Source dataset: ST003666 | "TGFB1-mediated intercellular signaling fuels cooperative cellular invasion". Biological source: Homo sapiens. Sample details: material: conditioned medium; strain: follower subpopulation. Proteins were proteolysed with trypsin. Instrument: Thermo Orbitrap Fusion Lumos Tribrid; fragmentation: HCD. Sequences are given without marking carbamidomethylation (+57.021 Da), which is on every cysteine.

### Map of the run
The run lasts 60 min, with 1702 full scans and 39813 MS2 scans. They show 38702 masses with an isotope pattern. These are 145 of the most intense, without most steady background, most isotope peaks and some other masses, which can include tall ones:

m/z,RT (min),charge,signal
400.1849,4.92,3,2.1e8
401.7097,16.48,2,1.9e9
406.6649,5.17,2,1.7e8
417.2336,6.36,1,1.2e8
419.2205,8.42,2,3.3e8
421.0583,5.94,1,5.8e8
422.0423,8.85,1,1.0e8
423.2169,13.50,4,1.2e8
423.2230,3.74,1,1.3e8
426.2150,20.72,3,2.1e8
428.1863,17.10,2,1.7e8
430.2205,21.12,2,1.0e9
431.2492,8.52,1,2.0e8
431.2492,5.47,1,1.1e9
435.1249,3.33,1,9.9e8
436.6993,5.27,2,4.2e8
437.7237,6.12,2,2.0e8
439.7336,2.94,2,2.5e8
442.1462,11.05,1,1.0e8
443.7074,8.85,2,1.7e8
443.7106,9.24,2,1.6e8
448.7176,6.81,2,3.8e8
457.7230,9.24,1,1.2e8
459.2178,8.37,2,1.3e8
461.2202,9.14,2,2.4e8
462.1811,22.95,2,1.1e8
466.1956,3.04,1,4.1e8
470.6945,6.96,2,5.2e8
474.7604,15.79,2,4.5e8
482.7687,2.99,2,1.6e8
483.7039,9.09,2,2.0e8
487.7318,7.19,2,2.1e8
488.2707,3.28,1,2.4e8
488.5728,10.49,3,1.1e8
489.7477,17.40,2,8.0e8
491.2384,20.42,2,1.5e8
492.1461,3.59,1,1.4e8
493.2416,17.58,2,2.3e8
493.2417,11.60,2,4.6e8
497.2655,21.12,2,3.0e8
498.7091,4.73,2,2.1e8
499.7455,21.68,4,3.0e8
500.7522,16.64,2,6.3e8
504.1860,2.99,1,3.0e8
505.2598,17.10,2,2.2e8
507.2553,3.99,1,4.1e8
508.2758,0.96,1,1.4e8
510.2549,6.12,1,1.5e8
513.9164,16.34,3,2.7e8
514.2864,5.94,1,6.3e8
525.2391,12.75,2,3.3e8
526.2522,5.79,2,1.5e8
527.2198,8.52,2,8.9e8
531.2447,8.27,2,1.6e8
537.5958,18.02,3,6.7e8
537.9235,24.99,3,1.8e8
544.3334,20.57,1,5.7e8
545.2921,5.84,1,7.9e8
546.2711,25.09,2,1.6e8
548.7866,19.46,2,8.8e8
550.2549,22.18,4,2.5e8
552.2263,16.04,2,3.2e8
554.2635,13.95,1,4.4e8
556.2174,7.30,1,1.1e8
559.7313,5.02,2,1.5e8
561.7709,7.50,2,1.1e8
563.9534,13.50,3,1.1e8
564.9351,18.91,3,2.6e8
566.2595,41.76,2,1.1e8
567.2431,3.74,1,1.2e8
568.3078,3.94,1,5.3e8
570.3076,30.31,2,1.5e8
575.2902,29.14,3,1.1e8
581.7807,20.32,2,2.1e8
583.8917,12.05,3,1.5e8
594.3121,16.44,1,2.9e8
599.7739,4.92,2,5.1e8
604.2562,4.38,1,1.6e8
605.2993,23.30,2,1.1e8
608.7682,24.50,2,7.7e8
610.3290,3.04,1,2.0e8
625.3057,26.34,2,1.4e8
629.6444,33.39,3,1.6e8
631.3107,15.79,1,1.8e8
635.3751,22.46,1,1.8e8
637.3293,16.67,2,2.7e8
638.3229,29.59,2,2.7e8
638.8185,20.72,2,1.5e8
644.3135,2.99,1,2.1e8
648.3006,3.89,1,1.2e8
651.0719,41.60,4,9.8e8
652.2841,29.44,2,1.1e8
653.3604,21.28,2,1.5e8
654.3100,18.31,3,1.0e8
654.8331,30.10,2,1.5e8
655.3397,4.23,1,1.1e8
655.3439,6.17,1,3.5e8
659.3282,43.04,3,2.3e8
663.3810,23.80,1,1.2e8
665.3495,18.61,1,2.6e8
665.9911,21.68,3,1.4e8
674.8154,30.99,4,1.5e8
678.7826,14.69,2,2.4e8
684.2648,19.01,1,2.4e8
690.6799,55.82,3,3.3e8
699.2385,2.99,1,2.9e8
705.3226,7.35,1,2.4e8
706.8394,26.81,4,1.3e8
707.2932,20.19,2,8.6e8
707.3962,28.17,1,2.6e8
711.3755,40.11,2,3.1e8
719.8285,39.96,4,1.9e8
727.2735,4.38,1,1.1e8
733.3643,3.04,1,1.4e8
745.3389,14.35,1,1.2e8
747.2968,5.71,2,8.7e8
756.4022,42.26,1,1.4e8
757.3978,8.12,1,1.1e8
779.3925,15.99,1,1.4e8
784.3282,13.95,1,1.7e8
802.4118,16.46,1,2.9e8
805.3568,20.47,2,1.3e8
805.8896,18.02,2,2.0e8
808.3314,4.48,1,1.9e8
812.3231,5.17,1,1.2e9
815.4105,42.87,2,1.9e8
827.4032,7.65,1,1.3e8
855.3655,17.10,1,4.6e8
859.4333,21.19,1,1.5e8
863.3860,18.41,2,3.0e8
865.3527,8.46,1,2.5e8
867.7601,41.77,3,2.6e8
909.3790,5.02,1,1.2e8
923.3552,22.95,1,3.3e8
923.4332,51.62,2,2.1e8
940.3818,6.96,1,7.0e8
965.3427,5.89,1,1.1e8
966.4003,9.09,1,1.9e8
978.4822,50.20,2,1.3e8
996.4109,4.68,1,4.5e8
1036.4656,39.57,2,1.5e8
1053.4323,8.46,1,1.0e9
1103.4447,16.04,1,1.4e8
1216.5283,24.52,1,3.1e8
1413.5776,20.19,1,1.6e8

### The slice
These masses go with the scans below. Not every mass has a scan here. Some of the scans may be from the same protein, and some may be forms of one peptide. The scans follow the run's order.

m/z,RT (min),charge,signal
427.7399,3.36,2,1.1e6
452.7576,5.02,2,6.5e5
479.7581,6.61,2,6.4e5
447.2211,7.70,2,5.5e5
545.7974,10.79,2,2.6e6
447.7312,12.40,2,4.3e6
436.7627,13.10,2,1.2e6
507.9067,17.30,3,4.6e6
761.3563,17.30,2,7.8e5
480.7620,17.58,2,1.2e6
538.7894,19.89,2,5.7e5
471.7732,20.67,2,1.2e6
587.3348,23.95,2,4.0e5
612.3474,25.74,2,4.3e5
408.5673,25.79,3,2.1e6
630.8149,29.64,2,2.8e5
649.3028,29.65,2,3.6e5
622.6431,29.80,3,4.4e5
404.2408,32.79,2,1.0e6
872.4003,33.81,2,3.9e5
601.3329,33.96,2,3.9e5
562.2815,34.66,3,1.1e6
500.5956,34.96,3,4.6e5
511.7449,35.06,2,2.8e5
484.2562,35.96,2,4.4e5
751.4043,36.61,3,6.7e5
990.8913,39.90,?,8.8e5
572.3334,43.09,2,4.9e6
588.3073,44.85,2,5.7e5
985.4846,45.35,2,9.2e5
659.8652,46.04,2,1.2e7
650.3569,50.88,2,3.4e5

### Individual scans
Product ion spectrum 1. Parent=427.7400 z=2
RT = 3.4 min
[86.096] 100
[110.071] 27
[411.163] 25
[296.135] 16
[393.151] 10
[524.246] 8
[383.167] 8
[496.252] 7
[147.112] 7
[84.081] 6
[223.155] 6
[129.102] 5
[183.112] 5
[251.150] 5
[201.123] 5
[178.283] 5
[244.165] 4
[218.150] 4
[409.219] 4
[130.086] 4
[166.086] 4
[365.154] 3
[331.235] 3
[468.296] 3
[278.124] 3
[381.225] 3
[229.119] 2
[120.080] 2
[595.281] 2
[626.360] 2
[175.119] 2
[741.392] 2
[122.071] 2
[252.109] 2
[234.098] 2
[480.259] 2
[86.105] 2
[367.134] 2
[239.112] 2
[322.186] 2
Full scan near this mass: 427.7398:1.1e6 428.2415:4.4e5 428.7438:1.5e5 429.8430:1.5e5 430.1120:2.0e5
Peptide call: IDGTHIAK
Confidence in the match: probable, 90%
Other candidates: none
Ions assigned: [(84.081, "imm K-NH3"), (86.096, "imm L/I"), (110.071, "imm H"), (129.102, "y(1)-H2O"), (130.086, "y(1)-NH3"), (147.112, "y(1)"), (201.123, "a(2)"), (218.150, "y(2)"), (223.155, "int. HI-CO"), (229.119, "b(2)"), (239.112, "int. TH"), (251.150, "int. HI"), (278.124, "int. GTH-H2O"), (296.135, "int. GTH"), (322.186, "int. HIA"), (331.235, "y(3)"), (409.219, "int. GTHI"), (411.163, "int. DGTH"), (468.296, "y(4)"), (496.252, "a(5)"), (524.246, "b(5)"), (626.360, "y(6)"), (741.392, "y(7)")]

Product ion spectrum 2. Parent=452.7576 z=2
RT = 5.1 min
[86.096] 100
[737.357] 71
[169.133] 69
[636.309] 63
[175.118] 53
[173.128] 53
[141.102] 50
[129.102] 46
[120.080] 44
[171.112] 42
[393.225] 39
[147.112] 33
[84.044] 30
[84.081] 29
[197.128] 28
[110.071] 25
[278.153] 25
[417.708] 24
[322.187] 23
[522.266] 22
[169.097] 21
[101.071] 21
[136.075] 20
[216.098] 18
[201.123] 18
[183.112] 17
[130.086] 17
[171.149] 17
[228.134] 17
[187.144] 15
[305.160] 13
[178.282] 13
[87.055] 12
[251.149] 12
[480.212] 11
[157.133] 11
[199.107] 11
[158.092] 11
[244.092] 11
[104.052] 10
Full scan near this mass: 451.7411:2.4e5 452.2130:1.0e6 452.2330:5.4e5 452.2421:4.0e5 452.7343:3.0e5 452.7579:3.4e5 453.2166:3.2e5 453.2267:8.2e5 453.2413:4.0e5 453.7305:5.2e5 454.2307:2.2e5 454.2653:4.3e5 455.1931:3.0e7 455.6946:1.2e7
Peptide call: TVVAVGSGSK
Confidence in the match: uncertain, 40%
Other candidates: none
Ions assigned: [(84.081, "imm K-NH3"), (129.102, "y(1)-H2O"), (130.086, "y(1)-NH3"), (147.112, "y(1)"), (173.128, "a(2)"), (183.112, "b(2)-H2O"), (201.123, "b(2)"), (393.225, "y(9)-H2O++")]

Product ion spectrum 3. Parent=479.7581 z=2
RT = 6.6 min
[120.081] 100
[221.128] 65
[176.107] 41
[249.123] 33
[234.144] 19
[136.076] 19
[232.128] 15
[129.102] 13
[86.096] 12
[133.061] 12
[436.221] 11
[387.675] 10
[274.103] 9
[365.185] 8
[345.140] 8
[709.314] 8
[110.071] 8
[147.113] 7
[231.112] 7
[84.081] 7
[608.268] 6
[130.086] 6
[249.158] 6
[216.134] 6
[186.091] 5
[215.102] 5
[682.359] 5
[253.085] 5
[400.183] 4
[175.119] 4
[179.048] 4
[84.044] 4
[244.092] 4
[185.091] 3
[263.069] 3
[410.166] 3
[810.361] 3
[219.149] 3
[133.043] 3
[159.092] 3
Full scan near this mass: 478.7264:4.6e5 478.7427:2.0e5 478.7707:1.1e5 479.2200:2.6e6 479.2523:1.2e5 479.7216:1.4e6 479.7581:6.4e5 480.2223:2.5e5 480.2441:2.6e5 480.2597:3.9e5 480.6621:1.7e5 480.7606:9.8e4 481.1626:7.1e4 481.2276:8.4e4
Peptide call: no peptide assigned

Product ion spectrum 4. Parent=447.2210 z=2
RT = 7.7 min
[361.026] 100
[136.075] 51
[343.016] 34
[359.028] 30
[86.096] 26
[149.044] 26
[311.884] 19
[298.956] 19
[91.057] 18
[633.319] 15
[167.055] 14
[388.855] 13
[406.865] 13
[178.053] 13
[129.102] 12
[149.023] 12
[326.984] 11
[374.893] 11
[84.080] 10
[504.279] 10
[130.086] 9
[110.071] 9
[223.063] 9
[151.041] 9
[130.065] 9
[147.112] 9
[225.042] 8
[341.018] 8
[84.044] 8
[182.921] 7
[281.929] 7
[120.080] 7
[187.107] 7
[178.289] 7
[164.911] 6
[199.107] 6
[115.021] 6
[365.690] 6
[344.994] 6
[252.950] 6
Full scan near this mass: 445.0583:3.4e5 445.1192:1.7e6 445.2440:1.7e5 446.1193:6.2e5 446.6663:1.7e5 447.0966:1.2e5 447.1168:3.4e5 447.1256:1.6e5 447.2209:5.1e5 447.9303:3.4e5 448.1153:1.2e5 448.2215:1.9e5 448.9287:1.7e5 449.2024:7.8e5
Peptide call: YPEELSR
Confidence in the match: favoured, 70%
Other candidates: none
Ions assigned: [(84.044, "imm E-H2O"), (86.096, "imm L/I"), (136.075, "imm Y"), (365.690, "y(6)++"), (504.279, "y(4)"), (633.319, "y(5)")]

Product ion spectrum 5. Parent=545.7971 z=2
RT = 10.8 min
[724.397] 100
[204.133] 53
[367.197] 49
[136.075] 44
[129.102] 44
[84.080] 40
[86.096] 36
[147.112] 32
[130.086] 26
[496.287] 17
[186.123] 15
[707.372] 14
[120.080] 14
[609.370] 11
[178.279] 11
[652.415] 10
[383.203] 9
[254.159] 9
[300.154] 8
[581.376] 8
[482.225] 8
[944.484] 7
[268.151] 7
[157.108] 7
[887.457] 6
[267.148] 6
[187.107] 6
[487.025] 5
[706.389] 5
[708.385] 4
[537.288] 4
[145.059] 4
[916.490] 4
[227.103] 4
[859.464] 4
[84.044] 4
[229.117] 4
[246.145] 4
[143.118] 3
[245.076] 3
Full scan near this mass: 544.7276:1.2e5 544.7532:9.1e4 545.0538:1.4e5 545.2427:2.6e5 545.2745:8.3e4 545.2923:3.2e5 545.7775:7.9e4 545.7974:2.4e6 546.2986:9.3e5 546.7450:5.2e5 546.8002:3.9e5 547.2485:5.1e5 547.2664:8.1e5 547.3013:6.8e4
Peptide call: RPELIDYGK
Confidence in the match: secure, 99%
Other candidates: none
Ions assigned: [(84.044, "imm E-H2O"), (84.080, "imm K-NH3"), (86.096, "imm L/I"), (129.102, "y(1)-H2O"), (130.086, "y(1)-NH3"), (136.075, "imm Y"), (147.112, "y(1)"), (186.123, "y(2)-H2O"), (187.107, "y(2)-NH3"), (204.133, "y(2)"), (227.103, "int. PE"), (229.117, "int. ID"), (254.159, "b(2)"), (367.197, "y(3)"), (383.203, "b(3)"), (482.225, "y(4)"), (496.287, "b(4)"), (537.288, "precursor-NH3++"), (581.376, "a(5)"), (609.370, "b(5)"), (706.389, "b(6)-H2O"), (707.372, "b(6)-NH3"), (708.385, "y(6)"), (724.397, "b(6)"), (859.464, "a(7)"), (887.457, "b(7)"), (916.490, "a(8)"), (944.484, "b(8)")]

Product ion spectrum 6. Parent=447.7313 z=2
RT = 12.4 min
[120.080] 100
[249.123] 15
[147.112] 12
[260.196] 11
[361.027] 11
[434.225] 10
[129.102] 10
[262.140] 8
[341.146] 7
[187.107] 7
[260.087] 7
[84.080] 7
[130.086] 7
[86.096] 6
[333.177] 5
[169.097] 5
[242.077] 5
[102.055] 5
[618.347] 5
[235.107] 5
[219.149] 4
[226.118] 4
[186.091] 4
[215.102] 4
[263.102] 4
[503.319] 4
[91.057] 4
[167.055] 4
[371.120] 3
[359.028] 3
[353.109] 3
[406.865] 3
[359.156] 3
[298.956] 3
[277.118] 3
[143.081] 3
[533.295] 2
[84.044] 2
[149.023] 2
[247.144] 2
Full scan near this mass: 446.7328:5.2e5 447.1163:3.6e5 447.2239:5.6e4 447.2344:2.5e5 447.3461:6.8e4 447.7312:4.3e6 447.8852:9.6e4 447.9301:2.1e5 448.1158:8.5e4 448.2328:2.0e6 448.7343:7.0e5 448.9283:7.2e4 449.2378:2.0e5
Peptide call: VDFVTADK
Confidence in the match: secure, 99%
Other candidates: none
Ions assigned: [(84.080, "imm K-NH3"), (120.080, "imm F"), (129.102, "y(1)-H2O"), (130.086, "y(1)-NH3"), (147.112, "y(1)"), (187.107, "a(2)"), (215.102, "b(2)"), (219.149, "int. FV-CO"), (235.107, "int. DF-CO"), (247.144, "int. FV"), (262.140, "y(2)"), (263.102, "int. DF"), (333.177, "y(3)"), (434.225, "y(4)"), (533.295, "y(5)")]

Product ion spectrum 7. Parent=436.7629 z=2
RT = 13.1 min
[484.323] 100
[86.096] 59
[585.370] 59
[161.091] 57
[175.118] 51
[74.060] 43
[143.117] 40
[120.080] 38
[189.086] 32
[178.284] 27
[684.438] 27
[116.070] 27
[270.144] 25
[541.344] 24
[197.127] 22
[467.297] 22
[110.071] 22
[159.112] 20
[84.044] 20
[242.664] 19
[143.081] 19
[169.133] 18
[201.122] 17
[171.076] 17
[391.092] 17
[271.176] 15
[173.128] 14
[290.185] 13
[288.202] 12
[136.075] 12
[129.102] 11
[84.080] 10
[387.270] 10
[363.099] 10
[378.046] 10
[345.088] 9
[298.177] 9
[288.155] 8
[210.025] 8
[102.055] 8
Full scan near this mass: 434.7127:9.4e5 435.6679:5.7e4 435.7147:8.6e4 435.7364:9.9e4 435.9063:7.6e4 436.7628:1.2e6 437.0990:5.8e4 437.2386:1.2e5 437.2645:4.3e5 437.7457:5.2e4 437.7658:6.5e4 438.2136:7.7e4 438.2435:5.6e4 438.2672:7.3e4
Peptide call: TSVTPVLR
Confidence in the match: secure, 99%
Other candidates: none
Ions assigned: [(74.060, "a(1)"), (86.096, "imm L/I"), (161.091, "a(2)"), (169.133, "int. PV-CO"), (171.076, "b(2)-H2O"), (173.128, "int. VT-CO"), (175.118, "y(1)"), (189.086, "b(2)"), (197.127, "int. PV"), (201.122, "int. VT"), (242.664, "y(4)++"), (270.144, "b(3)-H2O"), (271.176, "y(2)-NH3"), (288.155, "b(3)"), (288.202, "y(2)"), (298.177, "int. VTP"), (387.270, "y(3)"), (467.297, "y(4)-NH3"), (484.323, "y(4)"), (585.370, "y(5)"), (684.438, "y(6)")]

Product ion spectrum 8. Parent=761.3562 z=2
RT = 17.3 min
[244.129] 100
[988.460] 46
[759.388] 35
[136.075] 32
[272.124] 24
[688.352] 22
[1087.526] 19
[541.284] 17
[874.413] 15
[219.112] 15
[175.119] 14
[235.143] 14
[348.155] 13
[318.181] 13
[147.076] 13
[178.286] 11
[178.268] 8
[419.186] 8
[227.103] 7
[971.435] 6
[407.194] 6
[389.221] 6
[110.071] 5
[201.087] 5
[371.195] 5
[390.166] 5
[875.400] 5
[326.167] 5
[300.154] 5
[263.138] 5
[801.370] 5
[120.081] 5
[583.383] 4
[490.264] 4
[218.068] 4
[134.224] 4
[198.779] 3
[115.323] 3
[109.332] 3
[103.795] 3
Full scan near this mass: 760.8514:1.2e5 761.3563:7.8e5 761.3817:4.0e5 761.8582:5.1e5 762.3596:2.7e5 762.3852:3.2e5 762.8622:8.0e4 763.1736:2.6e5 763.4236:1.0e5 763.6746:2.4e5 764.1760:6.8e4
Peptide call: GDVYVNDAFGTAHR
Confidence in the match: secure, 99%
Other candidates: none
Ions assigned: [(110.071, "imm H"), (120.081, "imm F"), (136.075, "imm Y"), (175.119, "y(1)"), (219.112, "int. AF"), (235.143, "int. VY-CO"), (244.129, "a(3)"), (263.138, "int. VY"), (272.124, "b(3)"), (371.195, "y(7)-H2O++"), (541.284, "y(5)"), (688.352, "y(6)"), (759.388, "y(7)"), (874.413, "y(8)"), (971.435, "y(9)-NH3"), (988.460, "y(9)"), (1087.526, "y(10)")]

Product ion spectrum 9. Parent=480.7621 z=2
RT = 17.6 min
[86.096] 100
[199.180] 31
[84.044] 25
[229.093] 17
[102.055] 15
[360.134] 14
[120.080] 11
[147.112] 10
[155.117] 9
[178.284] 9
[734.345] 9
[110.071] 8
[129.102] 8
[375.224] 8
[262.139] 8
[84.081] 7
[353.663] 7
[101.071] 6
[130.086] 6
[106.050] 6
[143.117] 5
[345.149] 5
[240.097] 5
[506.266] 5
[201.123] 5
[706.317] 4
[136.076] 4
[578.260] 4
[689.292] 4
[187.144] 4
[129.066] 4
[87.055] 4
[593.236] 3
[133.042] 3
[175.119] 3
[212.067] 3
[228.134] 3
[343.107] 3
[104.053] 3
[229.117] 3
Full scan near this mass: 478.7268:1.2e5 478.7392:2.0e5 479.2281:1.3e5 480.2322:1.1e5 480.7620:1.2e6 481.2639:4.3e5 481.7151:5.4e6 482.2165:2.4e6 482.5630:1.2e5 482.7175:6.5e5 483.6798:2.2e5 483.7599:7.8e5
Peptide call: LINNMLDK
Confidence in the match: probable, 85%
Other candidates: none
Ions assigned: [(84.081, "imm K-NH3"), (86.096, "imm L/I"), (87.055, "imm N"), (104.053, "imm M"), (129.102, "y(1)-H2O"), (130.086, "y(1)-NH3"), (147.112, "y(1)"), (199.180, "a(2)"), (201.123, "int. LD-CO"), (228.134, "int. IN"), (229.093, "int. NN"), (229.117, "int. LD"), (262.139, "y(2)"), (360.134, "int. NNM"), (375.224, "y(3)"), (506.266, "y(4)"), (734.345, "y(6)")]

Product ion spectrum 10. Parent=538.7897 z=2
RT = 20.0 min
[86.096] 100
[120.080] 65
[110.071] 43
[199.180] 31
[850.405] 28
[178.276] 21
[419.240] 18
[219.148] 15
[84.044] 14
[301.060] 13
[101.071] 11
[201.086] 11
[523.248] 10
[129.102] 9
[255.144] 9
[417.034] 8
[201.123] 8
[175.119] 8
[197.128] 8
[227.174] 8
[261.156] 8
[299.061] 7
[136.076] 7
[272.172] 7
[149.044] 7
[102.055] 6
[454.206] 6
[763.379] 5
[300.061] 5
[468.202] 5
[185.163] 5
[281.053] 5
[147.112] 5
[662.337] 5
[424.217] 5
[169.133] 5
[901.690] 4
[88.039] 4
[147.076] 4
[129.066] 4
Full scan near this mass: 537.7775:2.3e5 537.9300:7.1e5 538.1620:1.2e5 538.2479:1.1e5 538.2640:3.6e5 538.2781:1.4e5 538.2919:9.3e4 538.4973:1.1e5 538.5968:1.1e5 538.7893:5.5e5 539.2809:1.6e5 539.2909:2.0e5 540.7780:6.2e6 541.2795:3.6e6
Peptide call: IISTQDFPR
Confidence in the match: secure, 99%
Other candidates: none
Ions assigned: [(84.044, "imm Q-NH3"), (86.096, "imm L/I"), (88.039, "imm D"), (101.071, "imm Q"), (120.080, "imm F"), (175.119, "y(1)"), (199.180, "a(2)"), (201.123, "int. IS"), (227.174, "b(2)"), (255.144, "y(2)-NH3"), (272.172, "y(2)"), (419.240, "y(3)"), (662.337, "y(5)"), (763.379, "y(6)"), (850.405, "y(7)")]

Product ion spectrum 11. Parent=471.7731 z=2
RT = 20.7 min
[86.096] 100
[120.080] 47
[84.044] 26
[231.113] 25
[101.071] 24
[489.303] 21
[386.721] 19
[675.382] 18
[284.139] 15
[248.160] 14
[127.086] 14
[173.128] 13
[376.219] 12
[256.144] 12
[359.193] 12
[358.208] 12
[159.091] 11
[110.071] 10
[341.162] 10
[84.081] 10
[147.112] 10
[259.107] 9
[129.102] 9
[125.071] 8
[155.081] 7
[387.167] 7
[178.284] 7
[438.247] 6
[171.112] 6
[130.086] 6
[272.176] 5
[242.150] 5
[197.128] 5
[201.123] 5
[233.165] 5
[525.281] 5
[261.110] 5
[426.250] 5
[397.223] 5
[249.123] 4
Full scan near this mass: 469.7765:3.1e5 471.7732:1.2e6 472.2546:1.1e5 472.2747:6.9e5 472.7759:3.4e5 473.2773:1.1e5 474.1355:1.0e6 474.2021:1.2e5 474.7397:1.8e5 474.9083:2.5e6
Peptide call: IGPWIQTK
Confidence in the match: secure, 99%
Other candidates: none
Ions assigned: [(84.044, "imm Q-NH3"), (84.081, "imm K-NH3"), (86.096, "imm L/I"), (101.071, "imm Q"), (127.086, "int. GP-CO"), (129.102, "y(1)-H2O"), (130.086, "y(1)-NH3"), (147.112, "y(1)"), (155.081, "int. GP"), (159.091, "imm W"), (171.112, "b(2)"), (242.150, "int. IQ"), (248.160, "y(2)"), (256.144, "int. PW-CO"), (284.139, "int. PW"), (341.162, "int. GPW"), (358.208, "y(3)-H2O"), (359.193, "y(3)-NH3"), (376.219, "y(3)"), (386.721, "y(6)++"), (397.223, "int. PWI"), (489.303, "y(4)"), (525.281, "int. PWIQ"), (675.382, "y(5)")]

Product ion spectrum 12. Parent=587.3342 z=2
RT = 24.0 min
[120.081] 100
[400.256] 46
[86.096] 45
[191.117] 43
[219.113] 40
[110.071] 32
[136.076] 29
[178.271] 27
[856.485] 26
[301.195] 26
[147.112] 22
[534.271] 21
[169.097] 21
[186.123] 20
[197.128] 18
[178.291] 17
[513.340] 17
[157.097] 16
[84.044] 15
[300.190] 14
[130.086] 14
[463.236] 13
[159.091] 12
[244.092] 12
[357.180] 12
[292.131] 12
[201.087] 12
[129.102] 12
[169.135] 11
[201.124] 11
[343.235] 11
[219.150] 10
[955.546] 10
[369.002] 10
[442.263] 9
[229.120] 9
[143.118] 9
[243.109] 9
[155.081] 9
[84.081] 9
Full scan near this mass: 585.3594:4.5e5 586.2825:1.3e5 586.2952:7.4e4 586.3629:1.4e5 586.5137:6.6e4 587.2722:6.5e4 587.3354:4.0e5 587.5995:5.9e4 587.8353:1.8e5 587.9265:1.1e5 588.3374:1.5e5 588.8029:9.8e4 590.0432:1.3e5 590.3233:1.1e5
Peptide call: FAVTNQIGPVK
Confidence in the match: secure, 99%
Other candidates: none
Ions assigned: [(84.044, "imm Q-NH3"), (84.081, "imm K-NH3"), (86.096, "imm L/I"), (120.081, "imm F"), (129.102, "y(1)-H2O"), (130.086, "y(1)-NH3"), (147.112, "y(1)"), (155.081, "int. GP"), (169.135, "int. PV-CO"), (191.117, "a(2)"), (197.128, "int. PV"), (201.124, "int. VT"), (219.113, "b(2)"), (243.109, "int. NQ"), (343.235, "y(3)"), (400.256, "y(4)"), (513.340, "y(5)"), (856.485, "y(8)"), (955.546, "y(9)")]

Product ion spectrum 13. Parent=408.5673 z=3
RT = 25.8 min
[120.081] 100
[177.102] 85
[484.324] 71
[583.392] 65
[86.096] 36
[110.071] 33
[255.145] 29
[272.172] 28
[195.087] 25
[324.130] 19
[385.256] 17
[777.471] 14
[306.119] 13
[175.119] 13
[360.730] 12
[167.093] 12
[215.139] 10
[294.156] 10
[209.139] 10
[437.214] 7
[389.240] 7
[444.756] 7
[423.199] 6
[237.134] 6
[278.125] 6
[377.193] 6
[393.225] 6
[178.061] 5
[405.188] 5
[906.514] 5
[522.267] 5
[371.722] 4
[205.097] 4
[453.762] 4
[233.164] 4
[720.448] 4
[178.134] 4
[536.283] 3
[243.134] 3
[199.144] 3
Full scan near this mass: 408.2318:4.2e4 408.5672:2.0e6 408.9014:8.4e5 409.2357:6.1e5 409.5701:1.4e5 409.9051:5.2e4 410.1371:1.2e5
Peptide call: GFIEGHVVIPR
Confidence in the match: secure, 99%
Other candidates: none
Ions assigned: [(86.096, "imm L/I"), (110.071, "imm H"), (120.081, "imm F"), (167.093, "int. GH-CO"), (175.119, "y(1)"), (177.102, "a(2)"), (195.087, "int. GH"), (199.144, "int. VV"), (205.097, "b(2)"), (209.139, "int. HV-CO"), (215.139, "int. IE-CO"), (237.134, "int. HV"), (243.134, "int. IE"), (255.145, "y(2)-NH3"), (272.172, "y(2)"), (294.156, "int. GHV"), (306.119, "int. EGH-H2O"), (324.130, "int. EGH"), (360.730, "y(6)++"), (385.256, "y(3)"), (389.240, "y(7)++"), (393.225, "int. GHVV"), (423.199, "int. EGHV"), (437.214, "int. IEGH"), (444.756, "y(8)-H2O++"), (453.762, "y(8)++"), (484.324, "y(4)"), (583.392, "y(5)"), (720.448, "y(6)"), (777.471, "y(7)"), (906.514, "y(8)")]

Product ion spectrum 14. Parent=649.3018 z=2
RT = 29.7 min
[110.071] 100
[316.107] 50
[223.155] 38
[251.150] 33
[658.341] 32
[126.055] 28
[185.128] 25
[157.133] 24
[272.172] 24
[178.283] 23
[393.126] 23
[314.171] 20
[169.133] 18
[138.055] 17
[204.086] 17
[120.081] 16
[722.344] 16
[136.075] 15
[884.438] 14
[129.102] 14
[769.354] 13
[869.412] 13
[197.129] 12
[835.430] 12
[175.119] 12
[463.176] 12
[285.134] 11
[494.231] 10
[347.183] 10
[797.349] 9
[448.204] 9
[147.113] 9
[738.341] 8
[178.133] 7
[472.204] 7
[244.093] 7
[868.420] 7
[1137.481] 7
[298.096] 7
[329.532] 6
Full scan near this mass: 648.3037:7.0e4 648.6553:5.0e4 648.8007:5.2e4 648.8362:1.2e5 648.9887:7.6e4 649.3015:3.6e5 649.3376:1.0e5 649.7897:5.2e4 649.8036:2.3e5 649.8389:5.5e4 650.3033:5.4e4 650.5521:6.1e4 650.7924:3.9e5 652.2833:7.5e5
Peptide call: HLNEIDLFHC
Confidence in the match: secure, 99%
Other candidates: none
Ions assigned: [(110.071, "imm H"), (120.081, "imm F"), (223.155, "a(2)"), (244.093, "int. NE"), (251.150, "b(2)"), (285.134, "int. FH"), (298.096, "y(2)-H2O"), (316.107, "y(2)"), (347.183, "b(3)-H2O"), (463.176, "y(3)"), (472.204, "int. NEID"), (494.231, "b(4)"), (722.344, "b(6)"), (835.430, "b(7)")]

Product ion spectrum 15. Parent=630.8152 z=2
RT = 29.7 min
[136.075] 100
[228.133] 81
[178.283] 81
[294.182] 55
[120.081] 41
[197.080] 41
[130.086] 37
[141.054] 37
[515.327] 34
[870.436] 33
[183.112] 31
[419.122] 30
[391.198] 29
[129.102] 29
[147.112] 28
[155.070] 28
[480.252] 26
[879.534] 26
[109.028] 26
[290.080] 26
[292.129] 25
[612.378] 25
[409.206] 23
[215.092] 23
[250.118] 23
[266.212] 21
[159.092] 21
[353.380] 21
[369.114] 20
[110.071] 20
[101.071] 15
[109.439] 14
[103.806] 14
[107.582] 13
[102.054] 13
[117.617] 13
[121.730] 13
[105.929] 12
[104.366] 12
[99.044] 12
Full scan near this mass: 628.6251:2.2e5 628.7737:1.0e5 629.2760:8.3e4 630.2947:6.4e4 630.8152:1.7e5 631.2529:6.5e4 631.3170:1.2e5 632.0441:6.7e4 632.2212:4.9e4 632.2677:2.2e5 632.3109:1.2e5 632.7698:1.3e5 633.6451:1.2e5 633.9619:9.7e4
Peptide call: INYYQVADFK
Confidence in the match: secure, 99%
Other candidates: none
Ions assigned: [(101.071, "imm Q"), (120.081, "imm F"), (129.102, "y(1)-H2O"), (130.086, "y(1)-NH3"), (136.075, "imm Y"), (147.112, "y(1)"), (228.133, "b(2)"), (294.182, "y(2)"), (391.198, "b(3)"), (409.206, "y(3)"), (480.252, "y(4)"), (870.436, "y(7)")]

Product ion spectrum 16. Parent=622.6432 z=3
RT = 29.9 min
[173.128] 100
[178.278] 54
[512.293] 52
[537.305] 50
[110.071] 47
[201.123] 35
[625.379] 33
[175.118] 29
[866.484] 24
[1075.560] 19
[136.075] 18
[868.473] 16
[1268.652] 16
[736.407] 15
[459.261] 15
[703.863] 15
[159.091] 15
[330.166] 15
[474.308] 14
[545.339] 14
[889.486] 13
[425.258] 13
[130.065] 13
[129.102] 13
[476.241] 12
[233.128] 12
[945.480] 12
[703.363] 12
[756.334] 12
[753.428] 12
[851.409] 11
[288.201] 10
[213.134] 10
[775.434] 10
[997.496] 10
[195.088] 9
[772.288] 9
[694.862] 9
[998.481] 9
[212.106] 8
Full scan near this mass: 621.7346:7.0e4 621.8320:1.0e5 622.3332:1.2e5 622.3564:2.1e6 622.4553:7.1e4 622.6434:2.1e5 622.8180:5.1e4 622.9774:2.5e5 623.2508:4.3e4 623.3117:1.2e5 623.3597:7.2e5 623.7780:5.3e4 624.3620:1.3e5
Peptide call: SIEMHGTLEDQLSHLR
Confidence in the match: secure, 99%
Other candidates: none
Ions assigned: [(110.071, "imm H"), (173.128, "a(2)"), (175.118, "y(1)"), (195.088, "int. HG"), (201.123, "b(2)"), (213.134, "y(3)++"), (288.201, "y(2)"), (330.166, "b(3)"), (425.258, "y(3)"), (512.293, "y(4)"), (625.379, "y(5)"), (694.862, "y(12)-NH3++"), (703.363, "y(12)++"), (703.863, "y(12)++ isotope"), (736.407, "y(6)-NH3"), (753.428, "y(6)"), (756.334, "b(7)"), (851.409, "b(8)-H2O"), (868.473, "y(7)"), (997.496, "y(8)"), (1268.652, "y(11)")]

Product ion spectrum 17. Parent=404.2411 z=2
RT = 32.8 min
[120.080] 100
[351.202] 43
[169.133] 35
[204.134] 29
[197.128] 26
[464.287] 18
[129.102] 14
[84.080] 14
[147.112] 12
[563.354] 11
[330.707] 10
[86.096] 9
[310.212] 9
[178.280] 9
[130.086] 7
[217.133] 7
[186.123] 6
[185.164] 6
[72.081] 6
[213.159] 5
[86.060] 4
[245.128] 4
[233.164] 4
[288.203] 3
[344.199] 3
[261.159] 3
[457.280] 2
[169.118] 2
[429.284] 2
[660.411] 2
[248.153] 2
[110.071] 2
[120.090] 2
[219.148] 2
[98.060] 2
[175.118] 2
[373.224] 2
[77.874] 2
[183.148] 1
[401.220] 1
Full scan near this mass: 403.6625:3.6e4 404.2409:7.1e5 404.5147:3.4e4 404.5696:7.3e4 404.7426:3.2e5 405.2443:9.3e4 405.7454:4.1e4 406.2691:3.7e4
Peptide call: FPVIFGK
Confidence in the match: secure, 99%
Other candidates: none
Ions assigned: [(72.081, "imm V"), (84.080, "imm K-NH3"), (86.096, "imm L/I"), (120.080, "imm F"), (129.102, "y(1)-H2O"), (130.086, "y(1)-NH3"), (147.112, "y(1)"), (169.133, "int. PV-CO"), (185.164, "int. VI-CO"), (186.123, "y(2)-H2O"), (197.128, "int. PV"), (204.134, "y(2)"), (213.159, "int. VI"), (217.133, "a(2)"), (233.164, "int. IF-CO"), (245.128, "b(2)"), (261.159, "int. IF"), (310.212, "int. PVI"), (330.707, "y(6)++"), (344.199, "b(3)"), (351.202, "y(3)"), (429.284, "a(4)"), (457.280, "b(4)"), (464.287, "y(4)"), (563.354, "y(5)"), (660.411, "y(6)")]

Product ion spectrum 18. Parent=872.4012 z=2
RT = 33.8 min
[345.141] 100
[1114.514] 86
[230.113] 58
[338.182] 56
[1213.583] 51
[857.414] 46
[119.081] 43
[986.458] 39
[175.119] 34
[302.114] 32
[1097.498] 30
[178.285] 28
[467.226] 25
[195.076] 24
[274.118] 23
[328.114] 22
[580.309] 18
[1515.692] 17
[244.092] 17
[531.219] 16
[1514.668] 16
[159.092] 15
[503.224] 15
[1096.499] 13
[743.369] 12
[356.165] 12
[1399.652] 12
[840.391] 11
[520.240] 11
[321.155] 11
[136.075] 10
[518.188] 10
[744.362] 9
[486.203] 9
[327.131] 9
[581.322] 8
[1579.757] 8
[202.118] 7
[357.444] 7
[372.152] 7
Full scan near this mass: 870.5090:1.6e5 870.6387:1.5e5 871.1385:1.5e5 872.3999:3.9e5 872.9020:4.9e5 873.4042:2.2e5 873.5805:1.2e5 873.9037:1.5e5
Peptide call: TQDWVQENYLEYR
Confidence in the match: secure, 99%
Other candidates: none
Ions assigned: [(136.075, "imm Y"), (159.092, "imm W"), (175.119, "y(1)"), (202.118, "a(2)"), (230.113, "b(2)"), (244.092, "int. QD"), (274.118, "int. DW-CO"), (302.114, "int. DW"), (321.155, "y(2)-NH3"), (327.131, "b(3)-H2O"), (328.114, "b(3)-NH3"), (338.182, "y(2)"), (345.141, "b(3)"), (372.152, "int. QEN"), (467.226, "y(3)"), (503.224, "a(4)"), (520.240, "int. ENYL"), (531.219, "b(4)"), (580.309, "y(4)"), (743.369, "y(5)"), (840.391, "y(6)-NH3"), (857.414, "y(6)"), (986.458, "y(7)"), (1096.499, "y(8)-H2O"), (1097.498, "y(8)-NH3"), (1114.514, "y(8)"), (1213.583, "y(9)"), (1399.652, "y(10)")]

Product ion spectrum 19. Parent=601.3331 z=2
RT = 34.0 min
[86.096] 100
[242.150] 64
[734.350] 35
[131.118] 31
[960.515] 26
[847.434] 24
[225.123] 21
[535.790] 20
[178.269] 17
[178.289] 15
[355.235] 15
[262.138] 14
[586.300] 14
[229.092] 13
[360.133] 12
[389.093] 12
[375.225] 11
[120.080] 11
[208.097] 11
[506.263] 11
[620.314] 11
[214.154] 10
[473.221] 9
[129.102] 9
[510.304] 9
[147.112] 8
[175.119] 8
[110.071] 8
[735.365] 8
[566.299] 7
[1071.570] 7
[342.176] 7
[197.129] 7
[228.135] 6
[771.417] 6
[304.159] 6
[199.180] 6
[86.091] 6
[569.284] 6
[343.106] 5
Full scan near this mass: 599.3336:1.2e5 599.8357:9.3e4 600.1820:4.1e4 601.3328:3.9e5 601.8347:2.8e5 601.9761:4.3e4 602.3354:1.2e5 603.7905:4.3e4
Against scan 9, the neutral mass is about 241.14 Da heavier. The peaks in common include scan 9's y(1), y(2), y(3), y(4) and y(6).
Peptide call: IQLINNMLDK
Confidence in the match: secure, 99%
Other candidates: none
Ions assigned: [(86.096, "imm L/I"), (129.102, "y(1)-H2O"), (147.112, "y(1)"), (214.154, "a(2)"), (225.123, "b(2)-NH3"), (228.135, "int. IN"), (229.092, "int. NN"), (242.150, "b(2)"), (262.138, "y(2)"), (342.176, "int. INN"), (355.235, "b(3)"), (360.133, "int. NNM"), (375.225, "y(3)"), (473.221, "int. INNM"), (506.263, "y(4)"), (535.790, "y(9)-H2O++"), (620.314, "y(5)"), (734.350, "y(6)"), (847.434, "y(7)"), (960.515, "y(8)")]

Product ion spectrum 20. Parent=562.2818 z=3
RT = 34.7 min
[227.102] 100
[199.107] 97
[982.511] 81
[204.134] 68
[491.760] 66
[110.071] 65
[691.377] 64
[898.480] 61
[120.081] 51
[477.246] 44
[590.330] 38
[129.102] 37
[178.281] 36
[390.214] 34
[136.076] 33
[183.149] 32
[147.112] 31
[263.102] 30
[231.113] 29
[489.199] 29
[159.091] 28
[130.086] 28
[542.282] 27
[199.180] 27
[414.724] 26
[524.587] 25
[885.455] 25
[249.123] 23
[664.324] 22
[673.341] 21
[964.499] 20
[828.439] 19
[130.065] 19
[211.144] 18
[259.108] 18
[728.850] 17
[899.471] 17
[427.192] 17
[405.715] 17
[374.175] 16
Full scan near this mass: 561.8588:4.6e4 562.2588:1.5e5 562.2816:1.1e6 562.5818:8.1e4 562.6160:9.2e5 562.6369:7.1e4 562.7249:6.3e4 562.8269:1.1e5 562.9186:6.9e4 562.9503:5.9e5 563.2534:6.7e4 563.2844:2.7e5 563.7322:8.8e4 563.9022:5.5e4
Peptide call: LPEFDTPGHTLSWGK
Confidence in the match: secure, 99%
Other candidates: none
Ions assigned: [(110.071, "imm H"), (120.081, "imm F"), (129.102, "y(1)-H2O"), (130.086, "y(1)-NH3"), (147.112, "y(1)"), (159.091, "imm W"), (183.149, "a(2)"), (199.107, "int. TP"), (204.134, "y(2)"), (211.144, "b(2)"), (227.102, "int. PE"), (263.102, "int. FD"), (390.214, "y(3)"), (405.715, "y(7)-H2O++"), (414.724, "y(7)++"), (477.246, "y(4)"), (489.199, "int. PEFD"), (491.760, "y(9)++"), (524.587, "y(14)+++"), (542.282, "y(10)++"), (590.330, "y(5)"), (664.324, "y(12)-H2O++"), (691.377, "y(6)"), (728.850, "y(13)-H2O++"), (828.439, "y(7)"), (885.455, "y(8)"), (964.499, "y(9)-H2O"), (982.511, "y(9)")]

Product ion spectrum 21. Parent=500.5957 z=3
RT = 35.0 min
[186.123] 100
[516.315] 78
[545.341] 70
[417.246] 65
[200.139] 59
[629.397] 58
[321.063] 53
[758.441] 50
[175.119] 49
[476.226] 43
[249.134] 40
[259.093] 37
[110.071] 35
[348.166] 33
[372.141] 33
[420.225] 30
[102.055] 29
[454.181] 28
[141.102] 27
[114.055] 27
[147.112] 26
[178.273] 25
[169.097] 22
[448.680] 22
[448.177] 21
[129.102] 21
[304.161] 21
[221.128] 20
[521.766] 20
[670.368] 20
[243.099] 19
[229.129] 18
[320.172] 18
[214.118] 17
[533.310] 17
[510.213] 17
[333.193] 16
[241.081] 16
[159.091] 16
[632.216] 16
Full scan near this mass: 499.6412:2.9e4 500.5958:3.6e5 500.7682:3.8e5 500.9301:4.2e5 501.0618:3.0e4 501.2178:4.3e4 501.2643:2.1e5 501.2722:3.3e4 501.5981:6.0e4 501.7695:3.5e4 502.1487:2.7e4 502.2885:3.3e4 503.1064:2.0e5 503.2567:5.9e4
Peptide call: NVNIQNFHISWK
Confidence in the match: secure, 99%
Other candidates: none
Ions assigned: [(110.071, "imm H"), (129.102, "y(1)-H2O"), (147.112, "y(1)"), (159.091, "imm W"), (186.123, "a(2)"), (214.118, "b(2)"), (333.193, "y(2)"), (420.225, "y(3)"), (521.766, "y(8)-NH3++"), (533.310, "y(4)"), (670.368, "y(5)")]

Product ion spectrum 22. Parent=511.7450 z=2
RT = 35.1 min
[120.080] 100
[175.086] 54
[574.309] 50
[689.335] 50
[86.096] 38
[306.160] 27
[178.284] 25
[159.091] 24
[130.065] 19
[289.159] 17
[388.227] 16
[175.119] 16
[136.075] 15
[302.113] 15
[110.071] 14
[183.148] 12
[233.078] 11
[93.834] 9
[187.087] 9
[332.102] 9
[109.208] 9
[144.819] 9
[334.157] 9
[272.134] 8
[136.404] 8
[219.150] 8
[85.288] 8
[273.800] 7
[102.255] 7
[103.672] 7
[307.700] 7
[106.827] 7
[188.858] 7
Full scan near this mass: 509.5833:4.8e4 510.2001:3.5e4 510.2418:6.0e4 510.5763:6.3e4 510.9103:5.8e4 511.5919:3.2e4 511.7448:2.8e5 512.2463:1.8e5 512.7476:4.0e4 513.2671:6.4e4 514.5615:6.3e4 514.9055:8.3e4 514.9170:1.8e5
Peptide call: FWDWVGGR
Confidence in the match: secure, 99%
Other candidates: none
Ions assigned: [(120.080, "imm F"), (159.091, "imm W"), (175.119, "y(1)"), (272.134, "y(3)-NH3"), (289.159, "y(3)"), (302.113, "int. WD"), (306.160, "a(2)"), (334.157, "b(2)"), (388.227, "y(4)"), (574.309, "y(5)"), (689.335, "y(6)")]

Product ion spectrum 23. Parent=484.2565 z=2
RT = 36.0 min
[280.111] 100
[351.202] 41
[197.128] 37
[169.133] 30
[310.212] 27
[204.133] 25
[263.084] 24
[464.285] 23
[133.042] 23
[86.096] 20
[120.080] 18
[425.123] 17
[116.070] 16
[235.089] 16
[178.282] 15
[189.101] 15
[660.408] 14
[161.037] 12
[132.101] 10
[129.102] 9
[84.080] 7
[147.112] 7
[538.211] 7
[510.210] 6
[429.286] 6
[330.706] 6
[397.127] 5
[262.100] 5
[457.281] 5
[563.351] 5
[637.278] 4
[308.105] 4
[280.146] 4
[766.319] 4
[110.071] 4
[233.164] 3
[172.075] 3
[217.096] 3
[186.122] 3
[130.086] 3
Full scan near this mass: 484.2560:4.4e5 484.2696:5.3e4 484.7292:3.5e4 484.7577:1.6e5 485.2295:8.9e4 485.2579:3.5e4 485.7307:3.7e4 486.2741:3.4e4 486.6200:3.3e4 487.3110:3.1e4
Against scan 17, the neutral mass is about 160.03 Da heavier. Recurring here: that scan's y(1), y(2), y(3), y(4), y(5), y(6) and y(6)++.
Peptide call: CFPVIFGK
Confidence in the match: secure, 99%
Other candidates: none
Ions assigned: [(84.080, "imm K-NH3"), (86.096, "imm L/I"), (120.080, "imm F"), (129.102, "y(1)-H2O"), (130.086, "y(1)-NH3"), (133.042, "a(1)"), (147.112, "y(1)"), (169.133, "int. PV-CO"), (186.122, "y(2)-H2O"), (197.128, "int. PV"), (204.133, "y(2)"), (280.111, "a(2)"), (308.105, "b(2)"), (310.212, "int. PVI"), (330.706, "y(6)++"), (351.202, "y(3)"), (457.281, "int. FPVI"), (464.285, "y(4)"), (563.351, "y(5)"), (660.408, "y(6)")]

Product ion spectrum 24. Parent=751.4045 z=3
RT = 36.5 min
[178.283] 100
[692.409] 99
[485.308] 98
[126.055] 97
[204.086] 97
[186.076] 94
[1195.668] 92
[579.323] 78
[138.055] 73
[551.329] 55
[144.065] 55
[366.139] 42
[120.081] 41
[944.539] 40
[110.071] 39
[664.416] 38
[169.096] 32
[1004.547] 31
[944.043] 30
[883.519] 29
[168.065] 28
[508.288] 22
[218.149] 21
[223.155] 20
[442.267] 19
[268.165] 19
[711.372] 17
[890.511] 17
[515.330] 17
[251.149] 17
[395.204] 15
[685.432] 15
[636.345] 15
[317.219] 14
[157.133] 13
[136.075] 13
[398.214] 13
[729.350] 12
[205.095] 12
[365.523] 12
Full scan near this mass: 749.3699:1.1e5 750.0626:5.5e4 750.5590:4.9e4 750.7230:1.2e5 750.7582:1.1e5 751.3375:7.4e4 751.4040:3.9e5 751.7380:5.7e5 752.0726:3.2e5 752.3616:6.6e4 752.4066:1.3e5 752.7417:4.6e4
Peptide call: ALGSLHLPTNPTSLPAVAK with O-linked sugar of composition HexNAc1Hex1 (+365.132 Da); the site is not settled
Confidence in the match: probable, 90%
Other candidates: none
Ions assigned: [(110.071, "imm H"), (138.055, "oxonium HexNAc fragment"), (144.065, "oxonium HexNAc fragment"), (157.133, "a(2)"), (168.065, "oxonium HexNAc-2H2O"), (169.096, "int. PA"), (186.076, "oxonium HexNAc-H2O"), (204.086, "oxonium HexNAc"), (218.149, "y(2)"), (223.155, "int. LH-CO"), (251.149, "int. LH"), (268.165, "int. PAV"), (317.219, "y(3)"), (366.139, "oxonium HexHexNAc"), (395.204, "int. GSLH"), (442.267, "b(5)"), (485.308, "y(5)"), (551.329, "a(6)"), (579.323, "b(6)"), (636.345, "b(13)-H2O++"), (664.416, "a(7)"), (685.432, "y(7)"), (692.409, "b(7)"), (883.519, "y(9)"), (890.511, "b(9)"), (944.043, "Y0++"), (944.539, "Y0++ isotope"), (1004.547, "b(10)"), (1195.668, "y(12)")]

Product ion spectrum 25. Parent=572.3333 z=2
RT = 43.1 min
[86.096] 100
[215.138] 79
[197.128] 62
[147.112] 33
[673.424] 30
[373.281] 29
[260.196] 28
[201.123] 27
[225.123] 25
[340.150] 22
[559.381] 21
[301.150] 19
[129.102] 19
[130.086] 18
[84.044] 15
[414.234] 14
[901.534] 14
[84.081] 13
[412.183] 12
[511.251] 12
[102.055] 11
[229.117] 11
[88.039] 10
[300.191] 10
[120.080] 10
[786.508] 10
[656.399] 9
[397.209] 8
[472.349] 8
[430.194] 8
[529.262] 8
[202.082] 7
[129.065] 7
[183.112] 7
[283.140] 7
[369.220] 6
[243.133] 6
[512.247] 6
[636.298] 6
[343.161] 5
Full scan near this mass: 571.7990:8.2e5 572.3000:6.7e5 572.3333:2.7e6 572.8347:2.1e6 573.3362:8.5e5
Peptide call: ELDLNSVLLK
Confidence in the match: secure, 99%
Other candidates: none
Ions assigned: [(84.044, "imm E-H2O"), (84.081, "imm K-NH3"), (86.096, "imm L/I"), (88.039, "imm D"), (102.055, "a(1)"), (129.102, "y(1)-H2O"), (130.086, "y(1)-NH3"), (147.112, "y(1)"), (201.123, "int. LD-CO"), (202.082, "int. NS"), (215.138, "a(2)"), (225.123, "b(2)-H2O"), (229.117, "int. LD"), (243.133, "b(2)"), (260.196, "y(2)"), (283.140, "int. NSV-H2O"), (300.191, "int. SVL"), (301.150, "int. NSV"), (340.150, "b(3)-H2O"), (343.161, "int. DLN"), (373.281, "y(3)"), (414.234, "int. LNSV"), (430.194, "int. DLNS"), (472.349, "y(4)"), (559.381, "y(5)"), (656.399, "y(6)-NH3"), (673.424, "y(6)"), (786.508, "y(7)"), (901.534, "y(8)")]

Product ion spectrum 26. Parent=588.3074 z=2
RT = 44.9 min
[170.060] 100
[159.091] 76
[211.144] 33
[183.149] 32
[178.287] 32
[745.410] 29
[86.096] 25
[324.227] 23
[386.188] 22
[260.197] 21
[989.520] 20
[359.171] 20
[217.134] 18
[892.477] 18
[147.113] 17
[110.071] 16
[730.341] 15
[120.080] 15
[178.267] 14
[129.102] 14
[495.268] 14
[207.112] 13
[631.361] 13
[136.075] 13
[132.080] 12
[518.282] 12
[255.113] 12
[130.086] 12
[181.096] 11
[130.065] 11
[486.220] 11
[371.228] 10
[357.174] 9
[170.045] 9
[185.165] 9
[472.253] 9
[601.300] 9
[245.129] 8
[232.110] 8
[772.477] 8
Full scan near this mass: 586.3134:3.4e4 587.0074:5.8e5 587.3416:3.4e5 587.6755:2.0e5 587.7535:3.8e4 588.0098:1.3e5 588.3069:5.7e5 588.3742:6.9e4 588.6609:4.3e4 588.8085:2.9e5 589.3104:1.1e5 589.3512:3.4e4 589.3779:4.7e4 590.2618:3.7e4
Peptide call: WPFNLEEIK
Confidence in the match: secure, 99%
Other candidates: none
Ions assigned: [(86.096, "imm L/I"), (120.080, "imm F"), (129.102, "y(1)-H2O"), (130.086, "y(1)-NH3"), (147.113, "y(1)"), (159.091, "imm W"), (260.197, "y(2)"), (357.174, "int. NLE"), (359.171, "int. PFN"), (371.228, "y(3)-H2O"), (472.253, "int. PFNL"), (486.220, "int. NLEE"), (495.268, "y(8)++"), (518.282, "y(4)"), (601.300, "int. PFNLE"), (631.361, "y(5)"), (730.341, "int. PFNLEE"), (745.410, "y(6)"), (892.477, "y(7)")]

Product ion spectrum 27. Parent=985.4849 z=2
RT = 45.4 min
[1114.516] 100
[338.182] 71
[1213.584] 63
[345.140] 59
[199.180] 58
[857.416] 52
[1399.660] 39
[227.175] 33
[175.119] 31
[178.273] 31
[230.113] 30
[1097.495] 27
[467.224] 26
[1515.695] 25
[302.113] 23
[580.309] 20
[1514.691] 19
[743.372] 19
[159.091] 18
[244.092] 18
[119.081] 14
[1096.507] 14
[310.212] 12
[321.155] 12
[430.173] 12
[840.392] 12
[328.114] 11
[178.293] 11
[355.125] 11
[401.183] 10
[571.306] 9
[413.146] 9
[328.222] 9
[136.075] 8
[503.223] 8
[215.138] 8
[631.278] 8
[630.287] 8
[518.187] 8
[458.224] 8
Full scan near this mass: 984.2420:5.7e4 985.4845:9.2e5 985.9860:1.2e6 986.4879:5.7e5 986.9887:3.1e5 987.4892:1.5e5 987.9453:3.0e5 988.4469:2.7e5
Against scan 18, this peptide measures about 226.17 Da heavier. Shared peaks include that scan's y(2), y(3), y(4), y(5), y(6), y(8), y(9) and y(10). Moved by the same mass: that scan's b(3) to 571.306 (b(5) here).
Peptide call: LLTQDWVQENYLEYR
Confidence in the match: secure, 99%
Other candidates: none
Ions assigned: [(136.075, "imm Y"), (159.091, "imm W"), (175.119, "y(1)"), (199.180, "a(2)"), (215.138, "int. LT"), (227.175, "b(2)"), (230.113, "int. TQ"), (244.092, "int. QD"), (302.113, "int. DW"), (310.212, "b(3)-H2O"), (321.155, "y(2)-NH3"), (328.222, "b(3)"), (338.182, "y(2)"), (345.140, "int. TQD"), (401.183, "int. DWV"), (430.173, "int. QDW"), (458.224, "int. LTQD"), (467.224, "y(3)"), (571.306, "b(5)"), (580.309, "y(4)"), (743.372, "y(5)"), (840.392, "y(6)-NH3"), (857.416, "y(6)"), (1096.507, "y(8)-H2O"), (1097.495, "y(8)-NH3"), (1114.516, "y(8)"), (1213.584, "y(9)"), (1399.660, "y(10)"), (1514.691, "y(11)"), (1515.695, "y(11) isotope")]

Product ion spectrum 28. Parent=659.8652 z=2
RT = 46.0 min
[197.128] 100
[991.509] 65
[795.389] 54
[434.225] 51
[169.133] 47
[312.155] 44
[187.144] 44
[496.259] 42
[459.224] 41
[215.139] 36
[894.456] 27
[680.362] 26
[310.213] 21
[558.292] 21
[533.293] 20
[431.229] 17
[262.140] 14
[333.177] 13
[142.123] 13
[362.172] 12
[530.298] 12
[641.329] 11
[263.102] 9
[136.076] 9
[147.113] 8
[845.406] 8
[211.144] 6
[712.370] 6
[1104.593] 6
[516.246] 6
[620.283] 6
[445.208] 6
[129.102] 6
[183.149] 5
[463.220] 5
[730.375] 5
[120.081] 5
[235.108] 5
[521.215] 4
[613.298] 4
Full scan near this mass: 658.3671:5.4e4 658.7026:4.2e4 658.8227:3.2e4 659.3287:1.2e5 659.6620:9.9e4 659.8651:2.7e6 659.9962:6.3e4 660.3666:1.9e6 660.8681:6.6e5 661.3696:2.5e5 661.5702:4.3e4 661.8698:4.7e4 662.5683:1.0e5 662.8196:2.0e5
Against scan 6, this peptide measures about 424.27 Da heavier. Shared peaks include that scan's y(1), y(2), y(3), y(4) and y(5).
Peptide call: ITLPVDFVTADK
Confidence in the match: secure, 99%
Other candidates: none
Ions assigned: [(120.081, "imm F"), (129.102, "y(1)-H2O"), (147.113, "y(1)"), (183.149, "int. LP-CO"), (187.144, "a(2)"), (197.128, "b(2)-H2O"), (211.144, "int. LP"), (215.139, "b(2)"), (235.108, "int. DF-CO"), (262.140, "y(2)"), (263.102, "int. DF"), (310.213, "b(3)-H2O"), (312.155, "int. PVD"), (333.177, "y(3)"), (362.172, "int. VDF"), (434.225, "y(4)"), (459.224, "int. PVDF"), (463.220, "int. DFVT"), (496.259, "y(9)++"), (533.293, "y(5)"), (558.292, "int. PVDFV"), (680.362, "y(6)"), (795.389, "y(7)"), (894.456, "y(8)"), (991.509, "y(9)"), (1104.593, "y(10)")]

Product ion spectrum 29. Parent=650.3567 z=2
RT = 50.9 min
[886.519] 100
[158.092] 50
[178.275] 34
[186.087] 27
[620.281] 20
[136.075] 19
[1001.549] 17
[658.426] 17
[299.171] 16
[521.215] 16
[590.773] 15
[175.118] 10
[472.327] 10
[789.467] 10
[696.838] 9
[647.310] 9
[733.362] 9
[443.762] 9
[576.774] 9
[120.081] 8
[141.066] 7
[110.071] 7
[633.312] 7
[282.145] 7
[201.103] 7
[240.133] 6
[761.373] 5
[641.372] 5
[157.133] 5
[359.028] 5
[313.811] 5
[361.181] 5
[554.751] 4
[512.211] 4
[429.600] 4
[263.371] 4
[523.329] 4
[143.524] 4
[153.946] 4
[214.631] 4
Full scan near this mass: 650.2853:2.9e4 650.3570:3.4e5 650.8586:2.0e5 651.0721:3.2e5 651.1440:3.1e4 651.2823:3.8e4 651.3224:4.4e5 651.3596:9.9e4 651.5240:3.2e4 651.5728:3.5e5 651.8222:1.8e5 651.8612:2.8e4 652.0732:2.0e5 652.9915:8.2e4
Peptide call: NALDPMSVLLAR
Confidence in the match: secure, 99%
Other candidates: none
Ions assigned: [(158.092, "a(2)"), (175.118, "y(1)"), (186.087, "b(2)"), (282.145, "b(3)-NH3"), (299.171, "b(3)"), (443.762, "y(8)++"), (472.327, "y(4)"), (641.372, "int. PMSVLL"), (658.426, "y(6)"), (789.467, "y(7)"), (886.519, "y(8)"), (1001.549, "y(9)")]

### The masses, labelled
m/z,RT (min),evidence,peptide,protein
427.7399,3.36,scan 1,IDGTHIAK,GPI
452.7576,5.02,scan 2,TVVAVGSGSK (only a guess),"HSPE1, if the peptide is right"
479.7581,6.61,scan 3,no label,-
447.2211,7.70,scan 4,YPEELSR (uncertain),"HEXB (or a close relative), if the peptide is right"
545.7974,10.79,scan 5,RPELIDYGK,ACTN1
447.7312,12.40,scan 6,VDFVTADK,PGK1
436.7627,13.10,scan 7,TSVTPVLR,PTBP1
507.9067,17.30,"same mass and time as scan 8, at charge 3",GDVYVNDAFGTAHR,PGK1 (or a close relative)
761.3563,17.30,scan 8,GDVYVNDAFGTAHR,PGK1 (or a close relative)
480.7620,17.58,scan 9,LINNMLDK,PGK1
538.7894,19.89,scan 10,IISTQDFPR,NID2
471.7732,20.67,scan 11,IGPWIQTK,ACTN1
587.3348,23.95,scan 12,FAVTNQIGPVK,NID2
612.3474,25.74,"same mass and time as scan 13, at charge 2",GFIEGHVVIPR,CD44
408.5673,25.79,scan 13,GFIEGHVVIPR,CD44
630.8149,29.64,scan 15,INYYQVADFK,RNASET2
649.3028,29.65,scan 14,HLNEIDLFHC,PTGES3
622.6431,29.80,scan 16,SIEMHGTLEDQLSHLR,ACTN1
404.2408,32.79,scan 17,FPVIFGK,MAGEA4 (or a close relative)
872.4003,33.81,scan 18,TQDWVQENYLEYR,MAGEA4 (or a close relative)
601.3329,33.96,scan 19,IQLINNMLDK,PGK1
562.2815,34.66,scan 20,LPEFDTPGHTLSWGK,HEXB
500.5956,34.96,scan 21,NVNIQNFHISWK,ACTN1
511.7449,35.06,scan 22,FWDWVGGR,GPI
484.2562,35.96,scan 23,CFPVIFGK,MAGEA4
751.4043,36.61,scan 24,"ALGSLHLPTNPTSLPAVAK and O-linked sugar of composition HexNAc1Hex1 (+365.132 Da), position not fixed by the fragments",PRCP
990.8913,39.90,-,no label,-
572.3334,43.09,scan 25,ELDLNSVLLK,RNASET2
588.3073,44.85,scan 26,WPFNLEEIK,RNASET2
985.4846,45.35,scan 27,LLTQDWVQENYLEYR,MAGEA4 (or a close relative)
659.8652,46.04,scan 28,ITLPVDFVTADK,PGK1
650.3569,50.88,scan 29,NALDPMSVLLAR,PRCP

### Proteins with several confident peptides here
- Scans 1 and 22: 2 peptides of Glucose-6-phosphate isomerase (GPI, P06744). These scans cover residues 187-194 and 266-273 of its 558 residues.
- Scans 5, 11, 16 and 21: 4 peptides of Alpha-actinin-1 (ACTN1, P12814). These scans cover residues 163-174, 187-195, 642-649 and 657-672 of its 892 residues.
- Scans 6, 8, 9, 19 and 28: 5 peptides of Phosphoglycerate kinase 1 (PGK1, P00558). These scans cover residues 158-171, 221-230 and 280-291 of its 417 residues. 1 of the peptides could also come from a close relative.
- Scans 10 and 12: 2 peptides of Nidogen-2 (NID2, Q14112). These scans cover residues 82-90 and 742-752 of its 1375 residues.
- Scans 15, 25 and 26: 3 peptides of Ribonuclease T2 (RNASET2, O00584). These scans cover residues 79-87, 144-153 and 160-169 of its 256 residues.
- Scans 17, 18, 23 and 27: 4 peptides of Melanoma-associated antigen 4 (MAGEA4, P43358). These scans cover residues 147-154 and 246-260 of its 317 residues. 3 of the peptides could also come from a close relative.
- Scans 24 and 29: 2 peptides of Lysosomal Pro-X carboxypeptidase (PRCP, P42785). These scans cover residues 28-46 and 463-474 of its 496 residues.